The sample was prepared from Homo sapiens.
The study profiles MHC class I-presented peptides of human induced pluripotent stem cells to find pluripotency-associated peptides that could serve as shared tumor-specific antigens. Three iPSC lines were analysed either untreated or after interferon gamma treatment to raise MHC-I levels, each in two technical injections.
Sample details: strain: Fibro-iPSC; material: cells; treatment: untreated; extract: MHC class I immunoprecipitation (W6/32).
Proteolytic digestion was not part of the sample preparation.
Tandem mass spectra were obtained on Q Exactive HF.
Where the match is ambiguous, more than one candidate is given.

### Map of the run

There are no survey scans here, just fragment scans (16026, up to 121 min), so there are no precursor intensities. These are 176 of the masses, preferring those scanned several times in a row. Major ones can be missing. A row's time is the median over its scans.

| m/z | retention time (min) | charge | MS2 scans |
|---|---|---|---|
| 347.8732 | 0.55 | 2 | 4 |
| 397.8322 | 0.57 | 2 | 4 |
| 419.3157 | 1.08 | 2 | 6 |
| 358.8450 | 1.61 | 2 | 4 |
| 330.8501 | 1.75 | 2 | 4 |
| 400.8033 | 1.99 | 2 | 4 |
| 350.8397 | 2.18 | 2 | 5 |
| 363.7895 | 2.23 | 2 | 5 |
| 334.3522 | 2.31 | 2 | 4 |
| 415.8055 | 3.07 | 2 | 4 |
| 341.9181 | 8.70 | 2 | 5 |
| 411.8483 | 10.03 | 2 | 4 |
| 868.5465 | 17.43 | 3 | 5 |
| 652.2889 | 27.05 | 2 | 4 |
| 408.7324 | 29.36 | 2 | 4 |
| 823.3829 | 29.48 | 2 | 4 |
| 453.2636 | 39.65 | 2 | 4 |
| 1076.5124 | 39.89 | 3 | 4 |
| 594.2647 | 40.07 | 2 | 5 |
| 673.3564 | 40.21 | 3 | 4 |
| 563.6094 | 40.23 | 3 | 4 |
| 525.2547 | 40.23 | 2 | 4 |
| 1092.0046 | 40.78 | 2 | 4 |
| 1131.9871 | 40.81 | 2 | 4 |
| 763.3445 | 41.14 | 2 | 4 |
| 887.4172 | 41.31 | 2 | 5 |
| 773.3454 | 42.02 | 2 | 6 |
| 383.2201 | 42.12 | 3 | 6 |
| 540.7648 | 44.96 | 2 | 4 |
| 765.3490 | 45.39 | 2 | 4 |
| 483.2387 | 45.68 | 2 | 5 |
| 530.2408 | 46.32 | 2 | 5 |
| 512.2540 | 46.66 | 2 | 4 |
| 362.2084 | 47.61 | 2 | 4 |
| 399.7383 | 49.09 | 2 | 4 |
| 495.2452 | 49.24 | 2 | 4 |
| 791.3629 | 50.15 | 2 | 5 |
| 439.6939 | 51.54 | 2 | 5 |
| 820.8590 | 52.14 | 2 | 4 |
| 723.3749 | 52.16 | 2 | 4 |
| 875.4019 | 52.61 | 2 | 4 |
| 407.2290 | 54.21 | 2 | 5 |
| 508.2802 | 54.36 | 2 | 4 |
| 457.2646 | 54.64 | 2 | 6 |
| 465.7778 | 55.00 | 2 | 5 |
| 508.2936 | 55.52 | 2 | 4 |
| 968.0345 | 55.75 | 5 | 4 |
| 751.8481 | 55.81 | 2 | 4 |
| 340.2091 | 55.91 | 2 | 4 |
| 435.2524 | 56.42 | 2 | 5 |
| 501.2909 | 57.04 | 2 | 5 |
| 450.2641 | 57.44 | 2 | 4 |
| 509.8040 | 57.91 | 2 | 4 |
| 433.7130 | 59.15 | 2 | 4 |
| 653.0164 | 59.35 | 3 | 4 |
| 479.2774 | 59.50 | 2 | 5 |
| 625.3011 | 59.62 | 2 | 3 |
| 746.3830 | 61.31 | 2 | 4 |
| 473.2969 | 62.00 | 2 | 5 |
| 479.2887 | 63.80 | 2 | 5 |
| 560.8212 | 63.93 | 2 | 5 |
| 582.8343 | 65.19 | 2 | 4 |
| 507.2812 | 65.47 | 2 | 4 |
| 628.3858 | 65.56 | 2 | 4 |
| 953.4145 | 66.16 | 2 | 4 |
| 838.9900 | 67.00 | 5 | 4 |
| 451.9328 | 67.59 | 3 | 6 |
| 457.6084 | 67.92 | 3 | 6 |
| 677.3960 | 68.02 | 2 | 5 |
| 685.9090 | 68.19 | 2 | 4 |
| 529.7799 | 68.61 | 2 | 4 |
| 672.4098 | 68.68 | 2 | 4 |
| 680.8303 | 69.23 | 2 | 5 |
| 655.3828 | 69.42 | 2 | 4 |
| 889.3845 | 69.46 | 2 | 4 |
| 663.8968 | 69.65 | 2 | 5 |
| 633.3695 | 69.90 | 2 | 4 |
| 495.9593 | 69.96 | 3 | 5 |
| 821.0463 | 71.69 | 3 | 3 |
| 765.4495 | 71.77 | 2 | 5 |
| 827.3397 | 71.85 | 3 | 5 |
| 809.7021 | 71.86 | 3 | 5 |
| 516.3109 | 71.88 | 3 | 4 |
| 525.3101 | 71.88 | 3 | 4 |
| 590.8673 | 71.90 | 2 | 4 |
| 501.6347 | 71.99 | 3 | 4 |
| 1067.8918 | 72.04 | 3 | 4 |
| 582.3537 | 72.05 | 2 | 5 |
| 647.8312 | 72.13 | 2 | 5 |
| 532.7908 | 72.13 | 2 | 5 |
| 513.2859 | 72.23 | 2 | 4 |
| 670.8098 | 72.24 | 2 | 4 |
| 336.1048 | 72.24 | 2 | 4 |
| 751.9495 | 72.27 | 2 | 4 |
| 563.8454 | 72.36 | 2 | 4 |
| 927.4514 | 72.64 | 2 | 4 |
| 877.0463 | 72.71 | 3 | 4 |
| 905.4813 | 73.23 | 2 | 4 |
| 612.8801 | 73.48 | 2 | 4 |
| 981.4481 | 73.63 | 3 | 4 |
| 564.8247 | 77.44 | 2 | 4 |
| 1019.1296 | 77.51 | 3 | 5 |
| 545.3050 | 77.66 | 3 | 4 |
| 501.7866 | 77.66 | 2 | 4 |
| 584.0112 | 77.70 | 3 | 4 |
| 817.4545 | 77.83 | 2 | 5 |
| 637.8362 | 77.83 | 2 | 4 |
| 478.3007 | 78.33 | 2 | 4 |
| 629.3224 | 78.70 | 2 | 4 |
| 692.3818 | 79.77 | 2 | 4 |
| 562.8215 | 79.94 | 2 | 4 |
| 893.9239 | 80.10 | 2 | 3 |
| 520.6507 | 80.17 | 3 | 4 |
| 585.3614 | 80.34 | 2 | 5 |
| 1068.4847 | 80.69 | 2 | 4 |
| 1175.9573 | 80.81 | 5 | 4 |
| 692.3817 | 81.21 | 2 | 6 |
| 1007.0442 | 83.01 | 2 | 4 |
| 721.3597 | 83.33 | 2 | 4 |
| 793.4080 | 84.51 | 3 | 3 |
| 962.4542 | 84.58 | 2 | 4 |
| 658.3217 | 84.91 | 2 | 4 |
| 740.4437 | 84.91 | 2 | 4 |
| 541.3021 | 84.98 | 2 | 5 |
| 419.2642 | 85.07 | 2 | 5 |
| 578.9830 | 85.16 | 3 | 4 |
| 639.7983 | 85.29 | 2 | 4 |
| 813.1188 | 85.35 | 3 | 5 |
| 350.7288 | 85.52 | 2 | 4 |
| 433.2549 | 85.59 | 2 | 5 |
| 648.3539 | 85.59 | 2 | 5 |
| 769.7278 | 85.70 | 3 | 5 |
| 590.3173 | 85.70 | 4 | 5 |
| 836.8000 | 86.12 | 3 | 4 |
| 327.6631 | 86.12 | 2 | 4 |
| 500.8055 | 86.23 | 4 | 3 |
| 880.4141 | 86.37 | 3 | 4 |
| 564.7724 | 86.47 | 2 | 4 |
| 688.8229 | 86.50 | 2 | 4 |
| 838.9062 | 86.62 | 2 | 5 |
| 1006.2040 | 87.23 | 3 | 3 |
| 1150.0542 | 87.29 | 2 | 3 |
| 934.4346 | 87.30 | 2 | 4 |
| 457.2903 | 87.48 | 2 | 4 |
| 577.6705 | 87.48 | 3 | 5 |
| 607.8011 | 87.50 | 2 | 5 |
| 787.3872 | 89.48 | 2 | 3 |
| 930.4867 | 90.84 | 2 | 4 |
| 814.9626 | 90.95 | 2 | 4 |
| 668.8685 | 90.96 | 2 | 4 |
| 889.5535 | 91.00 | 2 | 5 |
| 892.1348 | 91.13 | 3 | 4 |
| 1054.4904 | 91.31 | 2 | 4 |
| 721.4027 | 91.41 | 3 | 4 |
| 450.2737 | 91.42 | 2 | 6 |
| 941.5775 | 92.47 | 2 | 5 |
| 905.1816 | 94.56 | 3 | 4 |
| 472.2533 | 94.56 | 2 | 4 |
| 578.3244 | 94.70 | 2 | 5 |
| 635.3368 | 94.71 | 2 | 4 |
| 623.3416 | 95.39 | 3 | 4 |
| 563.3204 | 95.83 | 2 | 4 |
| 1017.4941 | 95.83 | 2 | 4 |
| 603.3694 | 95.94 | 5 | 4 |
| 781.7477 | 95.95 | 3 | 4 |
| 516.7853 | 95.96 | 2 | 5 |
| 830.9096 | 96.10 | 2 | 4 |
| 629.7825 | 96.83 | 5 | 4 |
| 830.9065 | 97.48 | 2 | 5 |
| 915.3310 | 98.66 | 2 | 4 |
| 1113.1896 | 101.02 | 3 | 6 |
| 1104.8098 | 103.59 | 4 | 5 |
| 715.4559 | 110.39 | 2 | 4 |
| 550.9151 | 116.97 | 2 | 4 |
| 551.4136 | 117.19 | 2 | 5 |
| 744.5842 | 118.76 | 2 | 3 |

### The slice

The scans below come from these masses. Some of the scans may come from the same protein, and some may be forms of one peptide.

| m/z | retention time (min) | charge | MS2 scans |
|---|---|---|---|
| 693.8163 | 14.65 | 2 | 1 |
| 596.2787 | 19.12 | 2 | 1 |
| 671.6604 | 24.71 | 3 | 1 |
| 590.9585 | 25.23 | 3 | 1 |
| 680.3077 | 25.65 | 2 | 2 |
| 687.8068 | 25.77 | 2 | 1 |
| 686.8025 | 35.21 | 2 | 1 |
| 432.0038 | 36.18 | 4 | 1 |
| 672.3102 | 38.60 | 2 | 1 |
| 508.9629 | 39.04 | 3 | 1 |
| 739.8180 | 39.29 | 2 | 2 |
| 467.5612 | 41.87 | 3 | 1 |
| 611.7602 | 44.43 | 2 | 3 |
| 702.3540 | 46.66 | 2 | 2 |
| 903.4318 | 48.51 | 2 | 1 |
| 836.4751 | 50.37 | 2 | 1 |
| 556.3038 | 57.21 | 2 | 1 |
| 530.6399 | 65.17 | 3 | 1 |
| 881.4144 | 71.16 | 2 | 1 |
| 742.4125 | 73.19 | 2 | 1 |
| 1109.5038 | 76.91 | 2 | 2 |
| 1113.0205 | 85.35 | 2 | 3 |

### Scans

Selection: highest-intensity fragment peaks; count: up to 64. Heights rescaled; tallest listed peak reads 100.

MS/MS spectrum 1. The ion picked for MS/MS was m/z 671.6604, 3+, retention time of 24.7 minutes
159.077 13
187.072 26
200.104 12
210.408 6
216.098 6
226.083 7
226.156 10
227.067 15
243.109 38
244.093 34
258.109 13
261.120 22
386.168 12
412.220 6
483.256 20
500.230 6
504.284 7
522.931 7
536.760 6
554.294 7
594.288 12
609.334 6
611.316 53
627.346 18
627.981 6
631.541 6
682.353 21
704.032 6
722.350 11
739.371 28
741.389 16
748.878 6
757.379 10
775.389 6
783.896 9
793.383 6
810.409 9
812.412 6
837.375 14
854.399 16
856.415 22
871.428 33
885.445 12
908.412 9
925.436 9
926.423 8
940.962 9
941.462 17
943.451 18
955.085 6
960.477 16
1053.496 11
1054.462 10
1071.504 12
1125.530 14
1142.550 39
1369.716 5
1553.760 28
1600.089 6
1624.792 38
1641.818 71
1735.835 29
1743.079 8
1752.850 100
Potential peptides:
1. GEAQKLNDSQAPKADAQQN (99%)
Marked peaks: 261.120 (y2); 871.428 (y8); 187.072 (b2); 258.109 (b3); 386.168 (b4); 627.346 (b6); 741.389 (b7); 856.415 (b8); 943.451 (b9); 1071.504 (b10); 1142.550 (b11); 1553.760 (b15); 1624.792 (b16); 1752.850 (b17); 940.962 (b18^2); 243.109 (y2-18); 244.093 (y2-17); 854.399 (y8-17); 609.334 (b6-18); 925.436 (b9-18); 926.423 (b9-17); 1053.496 (b10-18); 1125.530 (b11-17); 1735.835 (b17-17); 159.077 (a2); 200.104 (internal AQ); 216.098 (internal SQ); 226.156 (internal PK); 412.220 (internal PKAD); 483.256 (internal PKADA); 611.316 (internal PKADAQ); 941.462 (b18^2 iso1)

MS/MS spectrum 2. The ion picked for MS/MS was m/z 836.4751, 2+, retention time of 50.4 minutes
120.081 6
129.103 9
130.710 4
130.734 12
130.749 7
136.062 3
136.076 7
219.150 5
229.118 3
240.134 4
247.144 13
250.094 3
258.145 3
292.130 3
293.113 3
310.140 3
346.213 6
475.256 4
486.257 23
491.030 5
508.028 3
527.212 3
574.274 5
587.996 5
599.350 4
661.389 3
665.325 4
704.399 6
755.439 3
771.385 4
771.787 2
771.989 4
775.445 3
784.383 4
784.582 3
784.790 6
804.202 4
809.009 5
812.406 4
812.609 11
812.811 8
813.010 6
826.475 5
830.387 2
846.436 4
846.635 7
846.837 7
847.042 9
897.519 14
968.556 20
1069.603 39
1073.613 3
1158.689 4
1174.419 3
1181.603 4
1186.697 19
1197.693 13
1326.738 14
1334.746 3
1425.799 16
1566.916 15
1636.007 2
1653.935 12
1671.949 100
Potential peptides:
1. FVVEKTAAARLPPSVS (99%)
Marked peaks: 486.257 (y5); 755.439 (y7); 826.475 (y8); 897.519 (y9); 968.556 (y10); 1069.603 (y11); 1197.693 (y12); 1326.738 (y13); 1425.799 (y14); 247.144 (b2); 346.213 (b3); 475.256 (b4); 704.399 (b6); 775.445 (b7); 1073.613 (b10); 1186.697 (b11); 1566.916 (b15); 219.150 (a2); 1671.949 (p); 229.118 (internal VE); 240.134 (internal EK-18); 258.145 (internal EK); 120.081 (immonium F)

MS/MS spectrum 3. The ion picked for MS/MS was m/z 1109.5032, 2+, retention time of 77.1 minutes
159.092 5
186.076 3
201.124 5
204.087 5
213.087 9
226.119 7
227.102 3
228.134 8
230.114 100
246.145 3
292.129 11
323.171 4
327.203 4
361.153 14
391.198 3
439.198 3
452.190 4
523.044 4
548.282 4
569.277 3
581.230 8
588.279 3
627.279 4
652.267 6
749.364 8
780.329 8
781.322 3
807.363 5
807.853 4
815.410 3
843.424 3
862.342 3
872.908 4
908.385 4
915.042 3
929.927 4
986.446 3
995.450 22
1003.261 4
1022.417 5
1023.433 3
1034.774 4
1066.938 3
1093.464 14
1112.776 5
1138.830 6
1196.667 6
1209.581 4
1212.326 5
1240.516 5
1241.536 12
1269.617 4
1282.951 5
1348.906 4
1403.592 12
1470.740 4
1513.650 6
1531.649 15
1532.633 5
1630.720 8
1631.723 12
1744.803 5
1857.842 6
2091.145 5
Potential peptides:
1. AQHDEAQQNAFYQVLNMPN (99%)
Marked peaks: 230.114 (y2); 361.153 (y3); 588.279 (y5); 815.410 (y7); 452.190 (b4); 581.230 (b5); 652.267 (b6); 780.329 (b7); 908.385 (b8); 1022.417 (b9); 1093.464 (b10); 1240.516 (b11); 1403.592 (b12); 1531.649 (b13); 1630.720 (b14); 1857.842 (b16); 213.087 (y2-17); 1513.650 (b13-18); 986.446 (b17-17^2); 228.134 (internal QV); 292.129 (internal YQ); 327.203 (internal VLN); 391.198 (internal YQV); 439.198 (internal FYQ); 1631.723 (b14 iso1)

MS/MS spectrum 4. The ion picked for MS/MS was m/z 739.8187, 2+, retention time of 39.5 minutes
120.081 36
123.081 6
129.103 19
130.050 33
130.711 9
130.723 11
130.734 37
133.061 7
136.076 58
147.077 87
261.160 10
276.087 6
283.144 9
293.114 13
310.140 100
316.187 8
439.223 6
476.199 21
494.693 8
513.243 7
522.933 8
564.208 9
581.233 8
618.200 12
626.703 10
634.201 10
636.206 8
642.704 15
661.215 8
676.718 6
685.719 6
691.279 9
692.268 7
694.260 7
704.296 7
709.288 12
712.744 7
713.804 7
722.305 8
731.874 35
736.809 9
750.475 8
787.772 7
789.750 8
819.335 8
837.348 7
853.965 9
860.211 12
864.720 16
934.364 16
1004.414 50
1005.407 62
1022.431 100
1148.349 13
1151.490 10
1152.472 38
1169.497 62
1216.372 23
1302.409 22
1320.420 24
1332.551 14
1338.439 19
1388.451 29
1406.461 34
Potential peptides:
1. QHDEAQQNAFYQ (99%)
Marked peaks: 147.077 (y1); 310.140 (y2); 581.233 (b5); 709.288 (b6); 837.348 (b7); 476.199 (b8^2); 1022.431 (b9); 1169.497 (b10); 1332.551 (b11); 130.050 (y1-17); 293.114 (y2-17); 564.208 (b5-17); 691.279 (b6-18); 692.268 (b6-17); 819.335 (b7-18); 934.364 (b8-17); 1004.414 (b9-18); 1005.407 (b9-17); 1151.490 (b10-18); 1152.472 (b10-17); 120.081 (immonium F); 136.076 (immonium Y)

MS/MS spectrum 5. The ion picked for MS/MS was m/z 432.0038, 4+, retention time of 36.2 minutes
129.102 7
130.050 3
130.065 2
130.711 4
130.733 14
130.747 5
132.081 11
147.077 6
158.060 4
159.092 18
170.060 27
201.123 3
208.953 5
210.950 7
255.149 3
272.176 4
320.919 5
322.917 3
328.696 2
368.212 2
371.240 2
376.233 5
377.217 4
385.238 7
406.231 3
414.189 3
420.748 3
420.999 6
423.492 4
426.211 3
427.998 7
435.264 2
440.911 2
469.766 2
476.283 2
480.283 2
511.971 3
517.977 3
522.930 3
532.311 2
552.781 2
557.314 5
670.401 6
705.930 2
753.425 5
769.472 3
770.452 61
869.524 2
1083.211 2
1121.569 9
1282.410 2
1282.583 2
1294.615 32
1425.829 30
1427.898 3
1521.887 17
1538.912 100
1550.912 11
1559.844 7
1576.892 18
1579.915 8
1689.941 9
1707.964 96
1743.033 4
Potential peptides: unassigned

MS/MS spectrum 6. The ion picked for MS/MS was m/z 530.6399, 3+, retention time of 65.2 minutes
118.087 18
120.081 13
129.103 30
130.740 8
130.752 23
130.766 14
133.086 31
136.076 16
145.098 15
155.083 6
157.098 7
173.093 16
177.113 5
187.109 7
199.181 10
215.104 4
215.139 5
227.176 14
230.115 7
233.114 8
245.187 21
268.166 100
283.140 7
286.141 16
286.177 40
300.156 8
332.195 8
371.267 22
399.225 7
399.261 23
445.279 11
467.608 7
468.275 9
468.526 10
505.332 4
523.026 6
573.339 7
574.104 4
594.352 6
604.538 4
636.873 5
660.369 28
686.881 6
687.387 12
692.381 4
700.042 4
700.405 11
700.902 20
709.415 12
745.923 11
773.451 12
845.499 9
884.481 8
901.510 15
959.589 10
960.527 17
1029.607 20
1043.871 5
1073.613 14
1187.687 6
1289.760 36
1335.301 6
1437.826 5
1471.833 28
Potential peptides:
1. ATQFIKQLSQLGQK (99%)
Marked peaks: 332.195 (y3); 445.279 (y4); 573.339 (y5); 660.369 (y6); 773.451 (y7); 901.510 (y8); 1029.607 (y9); 1289.760 (y11); 709.415 (y12^2); 173.093 (b2); 129.103 (y1-18); 884.481 (y8-17); 636.873 (y11-17^2); 700.405 (y12-18^2); 700.902 (y12-17^2); 155.083 (b2-18); 283.140 (b3-18); 145.098 (a2); 120.081 (immonium F)

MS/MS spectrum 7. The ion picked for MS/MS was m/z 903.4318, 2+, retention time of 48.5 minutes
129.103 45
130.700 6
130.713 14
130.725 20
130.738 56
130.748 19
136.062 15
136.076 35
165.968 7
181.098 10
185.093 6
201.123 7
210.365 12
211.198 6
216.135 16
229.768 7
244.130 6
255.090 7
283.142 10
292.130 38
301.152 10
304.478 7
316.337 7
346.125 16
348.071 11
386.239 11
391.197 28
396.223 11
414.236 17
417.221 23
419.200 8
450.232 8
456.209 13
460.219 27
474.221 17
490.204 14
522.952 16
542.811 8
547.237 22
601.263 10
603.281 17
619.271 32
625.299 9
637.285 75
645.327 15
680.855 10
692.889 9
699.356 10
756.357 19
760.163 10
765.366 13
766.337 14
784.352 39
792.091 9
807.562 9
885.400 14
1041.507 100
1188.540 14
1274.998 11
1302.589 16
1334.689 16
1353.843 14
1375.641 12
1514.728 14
Potential peptides:
1. YQVLNM(ox)PNLNADQRN (99%)
Marked peaks: 417.221 (y3); 603.281 (y5); 1041.507 (y9); 1188.540 (y10); 1302.589 (y11); 1514.728 (y13); 292.130 (b2); 391.197 (b3); 765.366 (b6); 136.076 (immonium Y)

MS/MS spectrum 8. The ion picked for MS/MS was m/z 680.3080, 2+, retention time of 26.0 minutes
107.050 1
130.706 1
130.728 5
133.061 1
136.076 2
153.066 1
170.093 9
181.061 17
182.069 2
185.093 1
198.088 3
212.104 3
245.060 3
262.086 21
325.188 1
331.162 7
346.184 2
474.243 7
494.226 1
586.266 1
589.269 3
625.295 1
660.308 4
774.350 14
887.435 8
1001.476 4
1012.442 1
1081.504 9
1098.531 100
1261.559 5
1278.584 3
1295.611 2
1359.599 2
Potential peptides:
1. NM(ox)PNLNADQRNG (99%)
Marked peaks: 346.184 (y3); 474.243 (y4); 589.269 (y5); 660.308 (y6); 774.350 (y7); 887.435 (y8); 1001.476 (y9); 1098.531 (y10); 262.086 (b2); 586.266 (b5); 1081.504 (y10-17); 198.088 (b2-64); 245.060 (b2-17); 212.104 (internal PN); 325.188 (internal PNL); 625.295 (internal PNLNAD)

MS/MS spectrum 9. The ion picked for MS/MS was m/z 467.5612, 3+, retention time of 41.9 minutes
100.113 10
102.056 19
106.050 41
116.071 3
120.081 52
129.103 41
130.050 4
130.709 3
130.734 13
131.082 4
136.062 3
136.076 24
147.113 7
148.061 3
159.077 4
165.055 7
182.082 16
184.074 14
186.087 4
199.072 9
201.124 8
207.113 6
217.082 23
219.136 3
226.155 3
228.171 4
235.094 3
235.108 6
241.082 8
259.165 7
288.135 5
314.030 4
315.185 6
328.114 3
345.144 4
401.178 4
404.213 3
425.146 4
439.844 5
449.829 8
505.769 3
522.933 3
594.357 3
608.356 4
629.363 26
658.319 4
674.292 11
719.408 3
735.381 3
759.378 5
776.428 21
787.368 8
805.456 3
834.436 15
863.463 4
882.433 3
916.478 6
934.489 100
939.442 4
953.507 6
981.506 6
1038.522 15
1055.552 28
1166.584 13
Potential peptides:
1. VKKFSEDFGQES (99%)
Marked peaks: 106.050 (y1); 235.094 (y2); 228.171 (b2); 719.408 (b6); 834.436 (b7); 981.506 (b8); 1038.522 (b9); 1166.584 (b10); 217.082 (y2-18); 345.144 (y3-18); 953.507 (a8); 102.056 (immonium E); 120.081 (immonium F)

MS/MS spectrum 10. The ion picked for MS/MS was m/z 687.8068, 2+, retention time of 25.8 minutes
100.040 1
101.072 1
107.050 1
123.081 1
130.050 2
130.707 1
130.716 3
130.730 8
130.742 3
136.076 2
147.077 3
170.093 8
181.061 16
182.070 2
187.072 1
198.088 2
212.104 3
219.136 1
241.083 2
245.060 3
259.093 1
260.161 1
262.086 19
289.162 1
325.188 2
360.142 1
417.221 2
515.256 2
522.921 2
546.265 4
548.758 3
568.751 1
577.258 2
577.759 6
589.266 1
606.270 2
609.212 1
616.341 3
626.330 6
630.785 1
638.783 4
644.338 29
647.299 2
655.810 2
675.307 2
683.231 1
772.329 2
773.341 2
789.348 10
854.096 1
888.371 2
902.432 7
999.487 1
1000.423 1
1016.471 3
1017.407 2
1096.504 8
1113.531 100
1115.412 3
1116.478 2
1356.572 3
Potential peptides:
1. NM(ox)PNLNEEQRN (99%)
Marked peaks: 289.162 (y2); 417.221 (y3); 546.265 (y4); 675.307 (y5); 789.348 (y6); 902.432 (y7); 1016.471 (y8); 1113.531 (y9); 630.785 (y10^2); 262.086 (b2); 772.329 (y6-17); 1096.504 (y9-17); 548.758 (y9-17^2); 198.088 (b2-64); 245.060 (b2-17); 655.810 (p-64^2); 212.104 (internal PN); 241.083 (internal EE-18); 259.093 (internal EE); 325.188 (internal PNL); 101.072 (immonium Q)

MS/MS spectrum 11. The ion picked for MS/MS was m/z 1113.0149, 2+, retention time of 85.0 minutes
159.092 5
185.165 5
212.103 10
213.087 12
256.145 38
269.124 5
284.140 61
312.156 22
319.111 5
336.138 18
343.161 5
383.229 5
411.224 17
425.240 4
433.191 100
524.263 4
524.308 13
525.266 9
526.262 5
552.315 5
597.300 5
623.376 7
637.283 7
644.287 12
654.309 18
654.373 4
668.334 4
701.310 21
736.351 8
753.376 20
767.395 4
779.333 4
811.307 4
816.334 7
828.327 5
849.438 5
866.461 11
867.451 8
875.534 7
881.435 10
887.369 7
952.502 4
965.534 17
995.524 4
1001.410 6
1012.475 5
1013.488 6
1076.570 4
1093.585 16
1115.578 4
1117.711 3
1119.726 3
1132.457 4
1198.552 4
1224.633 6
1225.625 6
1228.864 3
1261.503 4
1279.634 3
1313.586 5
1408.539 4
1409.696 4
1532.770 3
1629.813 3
Potential peptides:
1. LVPDVVNEVQMNADGPNPWM (90%)
Marked peaks: 336.138 (y2); 433.191 (y3); 644.287 (y5); 701.310 (y6); 816.334 (y7); 887.369 (y8); 1001.410 (y9); 1132.457 (y10); 425.240 (b4); 524.308 (b5); 623.376 (b6); 866.461 (b8); 965.534 (b9); 1093.585 (b10); 1224.633 (b11); 1409.696 (b13); 849.438 (b8-17); 1076.570 (b10-17); 185.165 (a2); 212.103 (internal PN); 213.087 (internal PD); 256.145 (internal PW-28); 269.124 (internal GPN); 284.140 (internal PW); 312.156 (internal VPD); 343.161 (internal VNE); 411.224 (internal VPDV); 525.266 (internal PDVVN); 654.309 (internal PDVVNE); 159.092 (immonium W); 1225.625 (b11 iso1)

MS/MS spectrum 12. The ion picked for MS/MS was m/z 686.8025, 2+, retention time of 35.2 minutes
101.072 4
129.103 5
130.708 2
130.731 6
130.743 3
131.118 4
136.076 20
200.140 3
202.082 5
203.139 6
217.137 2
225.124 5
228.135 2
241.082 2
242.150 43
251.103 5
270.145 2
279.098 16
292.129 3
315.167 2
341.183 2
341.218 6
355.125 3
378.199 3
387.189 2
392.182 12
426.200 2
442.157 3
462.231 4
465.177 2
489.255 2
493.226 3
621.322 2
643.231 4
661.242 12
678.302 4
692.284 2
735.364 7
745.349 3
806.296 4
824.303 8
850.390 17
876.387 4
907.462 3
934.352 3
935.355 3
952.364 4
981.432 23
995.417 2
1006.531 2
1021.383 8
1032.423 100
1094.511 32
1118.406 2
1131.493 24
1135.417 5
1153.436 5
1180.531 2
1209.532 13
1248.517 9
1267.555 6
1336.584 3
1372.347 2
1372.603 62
Potential peptides:
1. YDLMDNKDKGSS (90%)
Marked peaks: 378.199 (y4); 493.226 (y5); 621.322 (y6); 735.364 (y7); 850.390 (y8); 981.432 (y9); 1094.511 (y10); 1209.532 (y11); 279.098 (b2); 392.182 (b3); 995.417 (b8); 1180.531 (b10); 1267.555 (b11); 251.103 (a2); 1372.603 (p); 136.076 (immonium Y)

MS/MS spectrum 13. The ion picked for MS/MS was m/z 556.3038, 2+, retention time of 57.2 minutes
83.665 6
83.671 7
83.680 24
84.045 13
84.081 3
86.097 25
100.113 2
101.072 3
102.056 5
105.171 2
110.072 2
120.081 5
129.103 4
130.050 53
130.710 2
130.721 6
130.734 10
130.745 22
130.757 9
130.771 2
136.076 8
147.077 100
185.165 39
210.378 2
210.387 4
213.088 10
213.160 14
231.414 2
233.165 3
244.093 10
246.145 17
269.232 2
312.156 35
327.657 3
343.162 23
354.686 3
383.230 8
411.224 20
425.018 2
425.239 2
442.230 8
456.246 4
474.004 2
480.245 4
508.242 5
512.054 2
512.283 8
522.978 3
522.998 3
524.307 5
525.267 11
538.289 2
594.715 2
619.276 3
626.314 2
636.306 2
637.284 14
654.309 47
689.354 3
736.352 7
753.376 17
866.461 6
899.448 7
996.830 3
Relative to scan 11, this peptide measures about 1113.42 Da lighter. The peaks in common include scan 11's b4, b5 and b8.
Potential peptides:
1. LVPDVVNEVQ (98%)
Marked peaks: 147.077 (y1); 246.145 (y2); 899.448 (y8); 213.160 (b2); 425.239 (b4); 524.307 (b5); 866.461 (b8); 130.050 (y1-17); 185.165 (a2); 312.156 (internal VPD); 343.162 (internal VNE); 411.224 (internal VPDV); 442.230 (internal VVNE); 525.267 (internal PDVVN); 654.309 (internal PDVVNE); 84.045 (immonium E-18); 86.097 (immonium L/I); 101.072 (immonium Q); 102.056 (immonium E)

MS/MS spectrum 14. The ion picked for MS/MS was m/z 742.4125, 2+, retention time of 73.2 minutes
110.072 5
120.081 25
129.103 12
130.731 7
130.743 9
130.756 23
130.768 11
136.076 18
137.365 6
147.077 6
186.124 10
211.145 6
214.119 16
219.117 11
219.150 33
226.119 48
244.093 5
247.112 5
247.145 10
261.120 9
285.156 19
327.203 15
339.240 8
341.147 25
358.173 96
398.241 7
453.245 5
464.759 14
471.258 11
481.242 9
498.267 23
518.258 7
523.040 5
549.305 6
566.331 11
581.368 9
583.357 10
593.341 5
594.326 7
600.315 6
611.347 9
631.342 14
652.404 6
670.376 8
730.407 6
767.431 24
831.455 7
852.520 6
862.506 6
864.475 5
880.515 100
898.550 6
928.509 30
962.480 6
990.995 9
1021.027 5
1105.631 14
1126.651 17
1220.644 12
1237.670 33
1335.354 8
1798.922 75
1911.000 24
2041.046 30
Potential peptides:
1. FVPLKELADLPQN (90%)
Marked peaks: 261.120 (y2); 358.173 (y3); 471.258 (y4); 1237.670 (y11); 247.145 (b2); 1126.651 (b10); 244.093 (y2-17); 341.147 (y3-17); 453.245 (y4-18); 1220.644 (y11-17); 219.150 (a2); 339.240 (internal PLK); 581.368 (internal PLKEL); 652.404 (internal PLKELA); 120.081 (immonium F)

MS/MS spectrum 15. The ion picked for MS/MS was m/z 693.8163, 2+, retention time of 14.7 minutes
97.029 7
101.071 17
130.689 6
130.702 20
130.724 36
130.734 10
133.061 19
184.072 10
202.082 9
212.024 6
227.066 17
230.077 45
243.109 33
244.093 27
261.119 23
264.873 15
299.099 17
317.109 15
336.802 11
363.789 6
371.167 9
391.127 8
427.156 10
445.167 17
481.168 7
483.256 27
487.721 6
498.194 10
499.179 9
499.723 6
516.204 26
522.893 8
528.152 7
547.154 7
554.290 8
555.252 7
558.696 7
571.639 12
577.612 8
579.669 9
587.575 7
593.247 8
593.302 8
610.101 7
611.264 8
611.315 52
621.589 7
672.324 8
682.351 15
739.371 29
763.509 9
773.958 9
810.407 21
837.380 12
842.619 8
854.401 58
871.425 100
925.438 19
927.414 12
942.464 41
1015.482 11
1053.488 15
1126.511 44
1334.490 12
Relative to scan 1, this peptide measures about 626.34 Da lighter. The peaks in common include that scan's y2 and y8. Moved by the same mass: that scan's b8 to 230.077 (b2 here), b9 to 317.109 (b3 here), b10 to 445.167 (b4 here), b11 to 516.204 (b5 here), b15 to 927.414 (b9 here).
Potential peptides:
1. NDSQAPKADAQQN (99%)
Marked peaks: 133.061 (y1); 261.119 (y2); 871.425 (y8); 942.464 (y9); 230.077 (b2); 317.109 (b3); 445.167 (b4); 516.204 (b5); 927.414 (b9); 1126.511 (b11); 243.109 (y2-18); 244.093 (y2-17); 371.167 (y3-18); 854.401 (y8-17); 925.438 (y9-17); 1053.488 (y10-17); 299.099 (b3-18); 427.156 (b4-18); 498.194 (b5-18); 499.179 (b5-17); 555.252 (b11-17^2); 202.082 (a2); 483.256 (internal PKADA); 611.315 (internal PKADAQ); 101.071 (immonium Q)

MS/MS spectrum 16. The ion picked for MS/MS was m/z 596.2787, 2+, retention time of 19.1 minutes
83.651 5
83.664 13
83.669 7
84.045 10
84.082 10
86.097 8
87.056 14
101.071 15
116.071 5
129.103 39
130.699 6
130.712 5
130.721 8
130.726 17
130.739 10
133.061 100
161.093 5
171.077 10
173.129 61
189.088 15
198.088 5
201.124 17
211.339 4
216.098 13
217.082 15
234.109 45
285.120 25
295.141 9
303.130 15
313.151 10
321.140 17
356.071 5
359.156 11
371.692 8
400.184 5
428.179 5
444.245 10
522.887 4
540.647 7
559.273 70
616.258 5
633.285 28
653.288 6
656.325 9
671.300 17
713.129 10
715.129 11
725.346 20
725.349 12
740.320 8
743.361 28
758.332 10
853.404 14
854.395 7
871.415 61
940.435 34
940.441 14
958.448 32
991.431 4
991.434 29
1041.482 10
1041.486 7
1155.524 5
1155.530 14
Potential peptides:
1. SLKDDPSQSTN (99%)
Marked peaks: 133.061 (y1); 234.109 (y2); 321.140 (y3); 633.285 (y6); 991.434 (y9); 201.124 (b2); 444.245 (b4); 559.273 (b5); 656.325 (b6); 743.361 (b7); 871.415 (b8); 958.448 (b9); 216.098 (y2-18); 217.082 (y2-17); 303.130 (y3-18); 616.258 (y6-17); 725.346 (b7-18); 853.404 (b8-18); 854.395 (b8-17); 940.435 (b9-18); 1041.486 (b10-18); 173.129 (a2); 161.093 (internal ST-28); 171.077 (internal ST-18); 189.088 (internal ST); 295.141 (internal PSQ-18); 313.151 (internal PSQ); 359.156 (internal KDD); 400.184 (internal PSQS); 428.179 (internal DPSQ); 84.045 (immonium Q-17); 84.082 (immonium K-17); 86.097 (immonium L/I); 87.056 (immonium N); 101.071 (immonium Q)

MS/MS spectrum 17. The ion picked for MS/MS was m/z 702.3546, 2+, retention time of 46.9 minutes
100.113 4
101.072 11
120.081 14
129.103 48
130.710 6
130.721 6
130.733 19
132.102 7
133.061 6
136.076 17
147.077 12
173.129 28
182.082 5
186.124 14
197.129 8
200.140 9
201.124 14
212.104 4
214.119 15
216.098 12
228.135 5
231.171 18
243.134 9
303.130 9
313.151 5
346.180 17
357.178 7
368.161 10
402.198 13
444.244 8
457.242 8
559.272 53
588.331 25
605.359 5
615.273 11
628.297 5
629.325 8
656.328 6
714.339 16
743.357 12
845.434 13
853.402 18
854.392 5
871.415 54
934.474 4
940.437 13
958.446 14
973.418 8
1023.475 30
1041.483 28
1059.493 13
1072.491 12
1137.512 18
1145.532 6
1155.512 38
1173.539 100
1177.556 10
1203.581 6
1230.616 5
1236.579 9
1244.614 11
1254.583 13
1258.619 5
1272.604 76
Relative to scan 16, this peptide measures about 212.15 Da heavier. The peaks in common include that scan's b2, b4, b5, b6, b7, b8 and b9. Moved by the same mass: that scan's y6 to 845.434 (y8 here), y9 to 1203.581 (y11 here).
Potential peptides:
1. SLKDDPSQSTNVL (99%)
Marked peaks: 132.102 (y1); 231.171 (y2); 845.434 (y8); 1203.581 (y11); 201.124 (b2); 444.244 (b4); 559.272 (b5); 656.328 (b6); 743.357 (b7); 871.415 (b8); 958.446 (b9); 1059.493 (b10); 1173.539 (b11); 1272.604 (b12); 853.402 (b8-18); 854.392 (b8-17); 940.437 (b9-18); 1041.483 (b10-18); 1254.583 (b12-18); 628.297 (b12-17^2); 173.129 (a2); 1244.614 (a12); 186.124 (internal NV-28); 214.119 (internal NV); 216.098 (internal SQ); 303.130 (internal SQS); 313.151 (internal PSQ); 402.198 (internal STNV); 615.273 (internal PSQSTN); 101.072 (immonium Q)

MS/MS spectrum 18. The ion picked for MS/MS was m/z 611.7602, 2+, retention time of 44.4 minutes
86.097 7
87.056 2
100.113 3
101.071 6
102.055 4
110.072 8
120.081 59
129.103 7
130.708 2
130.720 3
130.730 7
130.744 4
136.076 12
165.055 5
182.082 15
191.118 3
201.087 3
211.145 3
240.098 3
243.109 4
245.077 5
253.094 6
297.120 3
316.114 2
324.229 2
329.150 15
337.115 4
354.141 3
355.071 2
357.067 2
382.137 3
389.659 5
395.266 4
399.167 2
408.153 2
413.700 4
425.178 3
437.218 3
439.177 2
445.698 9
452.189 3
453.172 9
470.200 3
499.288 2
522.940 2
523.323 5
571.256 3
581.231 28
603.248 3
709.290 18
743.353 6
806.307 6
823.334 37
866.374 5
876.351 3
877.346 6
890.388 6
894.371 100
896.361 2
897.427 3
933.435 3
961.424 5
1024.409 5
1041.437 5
Potential peptides:
1. HDEAQQNAFY (99%)
Marked peaks: 182.082 (y1); 329.150 (y2); 253.094 (b2); 382.137 (b3); 453.172 (b4); 581.231 (b5); 709.290 (b6); 823.334 (b7); 894.371 (b8); 1041.437 (b9); 806.307 (b7-17); 876.351 (b8-18); 877.346 (b8-17); 439.177 (b8-17^2); 1024.409 (b9-17); 354.141 (a3); 425.178 (a4); 866.374 (a8); 603.248 (p-17^2); 201.087 (internal EA); 243.109 (internal QN); 245.077 (internal DE); 316.114 (internal DEA); 87.056 (immonium N); 101.071 (immonium Q); 102.055 (immonium E); 110.072 (immonium H); 120.081 (immonium F); 136.076 (immonium Y)

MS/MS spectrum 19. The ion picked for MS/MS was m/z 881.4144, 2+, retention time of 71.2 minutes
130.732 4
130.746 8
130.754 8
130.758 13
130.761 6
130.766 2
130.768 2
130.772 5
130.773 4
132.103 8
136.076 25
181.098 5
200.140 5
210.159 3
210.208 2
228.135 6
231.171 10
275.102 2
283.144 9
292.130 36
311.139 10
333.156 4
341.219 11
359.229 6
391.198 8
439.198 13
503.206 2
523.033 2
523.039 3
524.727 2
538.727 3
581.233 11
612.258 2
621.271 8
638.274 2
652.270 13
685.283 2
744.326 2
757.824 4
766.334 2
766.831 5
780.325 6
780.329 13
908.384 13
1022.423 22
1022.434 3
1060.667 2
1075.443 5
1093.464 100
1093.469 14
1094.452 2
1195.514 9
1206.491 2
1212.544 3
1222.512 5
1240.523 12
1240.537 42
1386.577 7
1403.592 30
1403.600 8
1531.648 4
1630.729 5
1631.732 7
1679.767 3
Relative to scan 3, the neutral mass is about 456.18 Da lighter. Recurring here: scan 3's b7, b8, b9, b10, b11, b12, b13 and b14. Shifted by that mass: that scan's y5 to 132.103 (y1 here), y7 to 359.229 (y3 here).
Potential peptides:
1. AQHDEAQQNAFYQVL (99%)
Marked peaks: 132.103 (y1); 231.171 (y2); 359.229 (y3); 581.233 (b5); 652.270 (b6); 780.329 (b7); 908.384 (b8); 1022.434 (b9); 1093.464 (b10); 1240.537 (b11); 1403.600 (b12); 1531.648 (b13); 766.334 (b13^2); 1630.729 (b14); 341.219 (y3-18); 503.206 (b9-17^2); 538.727 (b10-17^2); 612.258 (b11-17^2); 1386.577 (b12-17); 757.824 (b13-17^2); 1212.544 (a11); 200.140 (internal QV-28); 228.135 (internal QV); 283.144 (internal FY-28); 292.130 (internal YQ); 311.139 (internal FY); 333.156 (internal NAF); 391.198 (internal YQV); 439.198 (internal FYQ); 136.076 (immonium Y); 1631.732 (b14 iso1)

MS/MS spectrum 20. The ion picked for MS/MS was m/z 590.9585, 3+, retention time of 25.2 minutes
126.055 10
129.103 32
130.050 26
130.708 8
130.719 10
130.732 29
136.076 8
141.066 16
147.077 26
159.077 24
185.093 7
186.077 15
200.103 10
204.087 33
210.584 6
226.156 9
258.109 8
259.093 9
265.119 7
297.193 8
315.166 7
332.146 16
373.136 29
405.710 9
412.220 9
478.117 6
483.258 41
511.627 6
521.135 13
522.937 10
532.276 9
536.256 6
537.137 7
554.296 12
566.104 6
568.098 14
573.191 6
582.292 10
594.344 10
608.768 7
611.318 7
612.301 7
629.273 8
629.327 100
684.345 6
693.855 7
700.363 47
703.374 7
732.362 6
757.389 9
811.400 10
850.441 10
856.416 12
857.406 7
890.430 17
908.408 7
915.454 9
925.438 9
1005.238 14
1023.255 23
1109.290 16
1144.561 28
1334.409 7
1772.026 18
Compared with scan 1, the neutral mass is about 242.11 Da lighter. The peaks in common include that scan's b3 and b8. Moved by the same mass: that scan's y8 to 629.327 (y6 here).
Potential peptides:
1. GEAQKLNDSQAPKADAQ (90%)
Marked peaks: 147.077 (y1); 532.276 (y5); 629.327 (y6); 315.166 (y6^2); 700.363 (y7); 915.454 (y9); 757.389 (y14^2); 258.109 (b3); 856.416 (b8); 536.256 (b10^2); 684.345 (b13^2); 130.050 (y1-17); 200.103 (y2-18); 611.318 (y6-18); 612.301 (y6-17); 811.400 (y8-17); 405.710 (y8-18^2); 925.438 (b9-18); 159.077 (a2); 297.193 (internal APK); 412.220 (internal PKAD); 483.258 (internal PKADA)

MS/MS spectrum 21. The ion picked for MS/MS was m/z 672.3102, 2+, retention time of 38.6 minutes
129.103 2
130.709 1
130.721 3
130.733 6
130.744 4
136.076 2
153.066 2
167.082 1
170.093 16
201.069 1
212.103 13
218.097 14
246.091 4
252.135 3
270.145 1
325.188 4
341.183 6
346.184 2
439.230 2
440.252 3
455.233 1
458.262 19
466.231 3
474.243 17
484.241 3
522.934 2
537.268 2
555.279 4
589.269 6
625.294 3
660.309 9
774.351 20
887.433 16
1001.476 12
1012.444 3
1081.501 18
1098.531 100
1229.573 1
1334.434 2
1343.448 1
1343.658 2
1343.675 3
Against scan 8, this peptide measures about 16.00 Da lighter. The peaks in common include that scan's y3, y4, y5, y6, y7, y8, y9 and y10. Shifted by that mass: that scan's b2 to 246.091.
Potential peptides:
1. NMPNLNADQRNG (99%)
Marked peaks: 346.184 (y3); 474.243 (y4); 589.269 (y5); 660.309 (y6); 774.351 (y7); 887.433 (y8); 1001.476 (y9); 1098.531 (y10); 1229.573 (y11); 246.091 (b2); 1081.501 (y10-17); 218.097 (a2); 212.103 (internal PN); 325.188 (internal PNL); 439.230 (internal PNLN); 625.294 (internal PNLNAD)

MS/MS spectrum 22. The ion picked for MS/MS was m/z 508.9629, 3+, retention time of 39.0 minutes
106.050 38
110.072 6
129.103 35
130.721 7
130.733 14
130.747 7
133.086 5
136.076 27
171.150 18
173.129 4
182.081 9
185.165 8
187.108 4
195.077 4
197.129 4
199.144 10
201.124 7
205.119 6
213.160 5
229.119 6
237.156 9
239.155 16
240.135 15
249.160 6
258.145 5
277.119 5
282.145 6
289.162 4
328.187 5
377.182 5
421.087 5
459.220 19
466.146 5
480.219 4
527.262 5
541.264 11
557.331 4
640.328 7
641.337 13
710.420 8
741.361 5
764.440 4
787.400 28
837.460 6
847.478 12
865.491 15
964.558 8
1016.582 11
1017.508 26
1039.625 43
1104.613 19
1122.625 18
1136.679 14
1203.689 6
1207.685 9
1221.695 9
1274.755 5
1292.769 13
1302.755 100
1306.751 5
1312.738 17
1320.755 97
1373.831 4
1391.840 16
Relative to scan 2, this peptide measures about 147.07 Da lighter. Moved by the same mass: that scan's b3 to 199.144 (b2 here), b4 to 328.187 (b3 here), b6 to 557.331 (b5 here), b11 to 1039.625 (b10 here).
Potential peptides:
1. VVEKTAAARLPPSVS (99%)
Marked peaks: 106.050 (y1); 205.119 (y2); 199.144 (b2); 328.187 (b3); 557.331 (b5); 1039.625 (b10); 1136.679 (b11); 1320.755 (b13); 710.420 (b14^2); 187.108 (y2-18); 1302.755 (b13-18); 171.150 (a2); 1292.769 (a13); 282.145 (internal PPS)

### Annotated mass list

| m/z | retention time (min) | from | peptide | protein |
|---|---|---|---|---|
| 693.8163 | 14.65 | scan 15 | NDSQAPKADAQQN | spa of Staphylococcus aureus, a contaminant |
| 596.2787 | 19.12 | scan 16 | SLKDDPSQSTN | spa of Staphylococcus aureus, a contaminant |
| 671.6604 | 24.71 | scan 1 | GEAQKLNDSQAPKADAQQN | spa of Staphylococcus aureus, a contaminant |
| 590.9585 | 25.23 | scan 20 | GEAQKLNDSQAPKADAQ | spa of Staphylococcus aureus, a contaminant |
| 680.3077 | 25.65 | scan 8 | NM(ox)PNLNADQRNG | spa of Staphylococcus aureus, a contaminant |
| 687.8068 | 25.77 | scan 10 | NM(ox)PNLNEEQRN | spa of Staphylococcus aureus, a contaminant |
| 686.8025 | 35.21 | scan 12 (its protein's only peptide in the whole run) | YDLMDNKDKGSS | ESYT1 (rests on one peptide) |
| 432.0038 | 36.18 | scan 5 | no label | - |
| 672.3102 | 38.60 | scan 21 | NMPNLNADQRNG | spa of Staphylococcus aureus, a contaminant |
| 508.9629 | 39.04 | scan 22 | VVEKTAAARLPPSVS | MVB12A |
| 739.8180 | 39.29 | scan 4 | QHDEAQQNAFYQ | spa of Staphylococcus aureus, a contaminant |
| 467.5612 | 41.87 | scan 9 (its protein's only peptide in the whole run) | VKKFSEDFGQES | VPS4A (rests on one peptide) |
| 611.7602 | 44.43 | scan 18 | HDEAQQNAFY | spa of Staphylococcus aureus, a contaminant |
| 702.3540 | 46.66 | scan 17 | SLKDDPSQSTNVL | spa of Staphylococcus aureus, a contaminant |
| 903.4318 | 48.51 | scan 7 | YQVLNM(ox)PNLNADQRN | spa of Staphylococcus aureus, a contaminant |
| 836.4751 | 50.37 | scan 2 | FVVEKTAAARLPPSVS | MVB12A |
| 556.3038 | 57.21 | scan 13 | LVPDVVNEVQ | UTP14A |
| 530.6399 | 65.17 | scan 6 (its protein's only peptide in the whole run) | ATQFIKQLSQLGQK | SCFD1 (rests on one peptide) |
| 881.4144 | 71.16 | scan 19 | AQHDEAQQNAFYQVL | spa of Staphylococcus aureus, a contaminant |
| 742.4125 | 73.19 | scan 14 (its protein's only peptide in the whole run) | FVPLKELADLPQN | CDKN2AIP (rests on one peptide) |
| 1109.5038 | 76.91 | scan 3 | AQHDEAQQNAFYQVLNMPN | spa of Staphylococcus aureus, a contaminant |
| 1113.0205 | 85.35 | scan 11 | LVPDVVNEVQMNADGPNPWM | UTP14A |

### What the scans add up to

- Scans 1, 3, 4, 7, 8, 10, 15, 16, 17, 18, 19, 20 and 21: 12 peptides of Immunoglobulin G-binding protein A (spa, P38507, Staphylococcus aureus), a common contaminant. These scans cover residues 37-63, 80-98, 113-123 and 128-140 of its 508 residues.
- Scans 2 and 22: 2 peptides of Multivesicular body subunit 12A (MVB12A, Q96EY5). These scans cover residues 258-273 of its 273 residues.
- Scans 11 and 13: 2 peptides of U3 small nucleolar RNA-associated protein 14 homolog A (UTP14A, Q9BVJ6). These scans cover residues 357-376 of its 771 residues.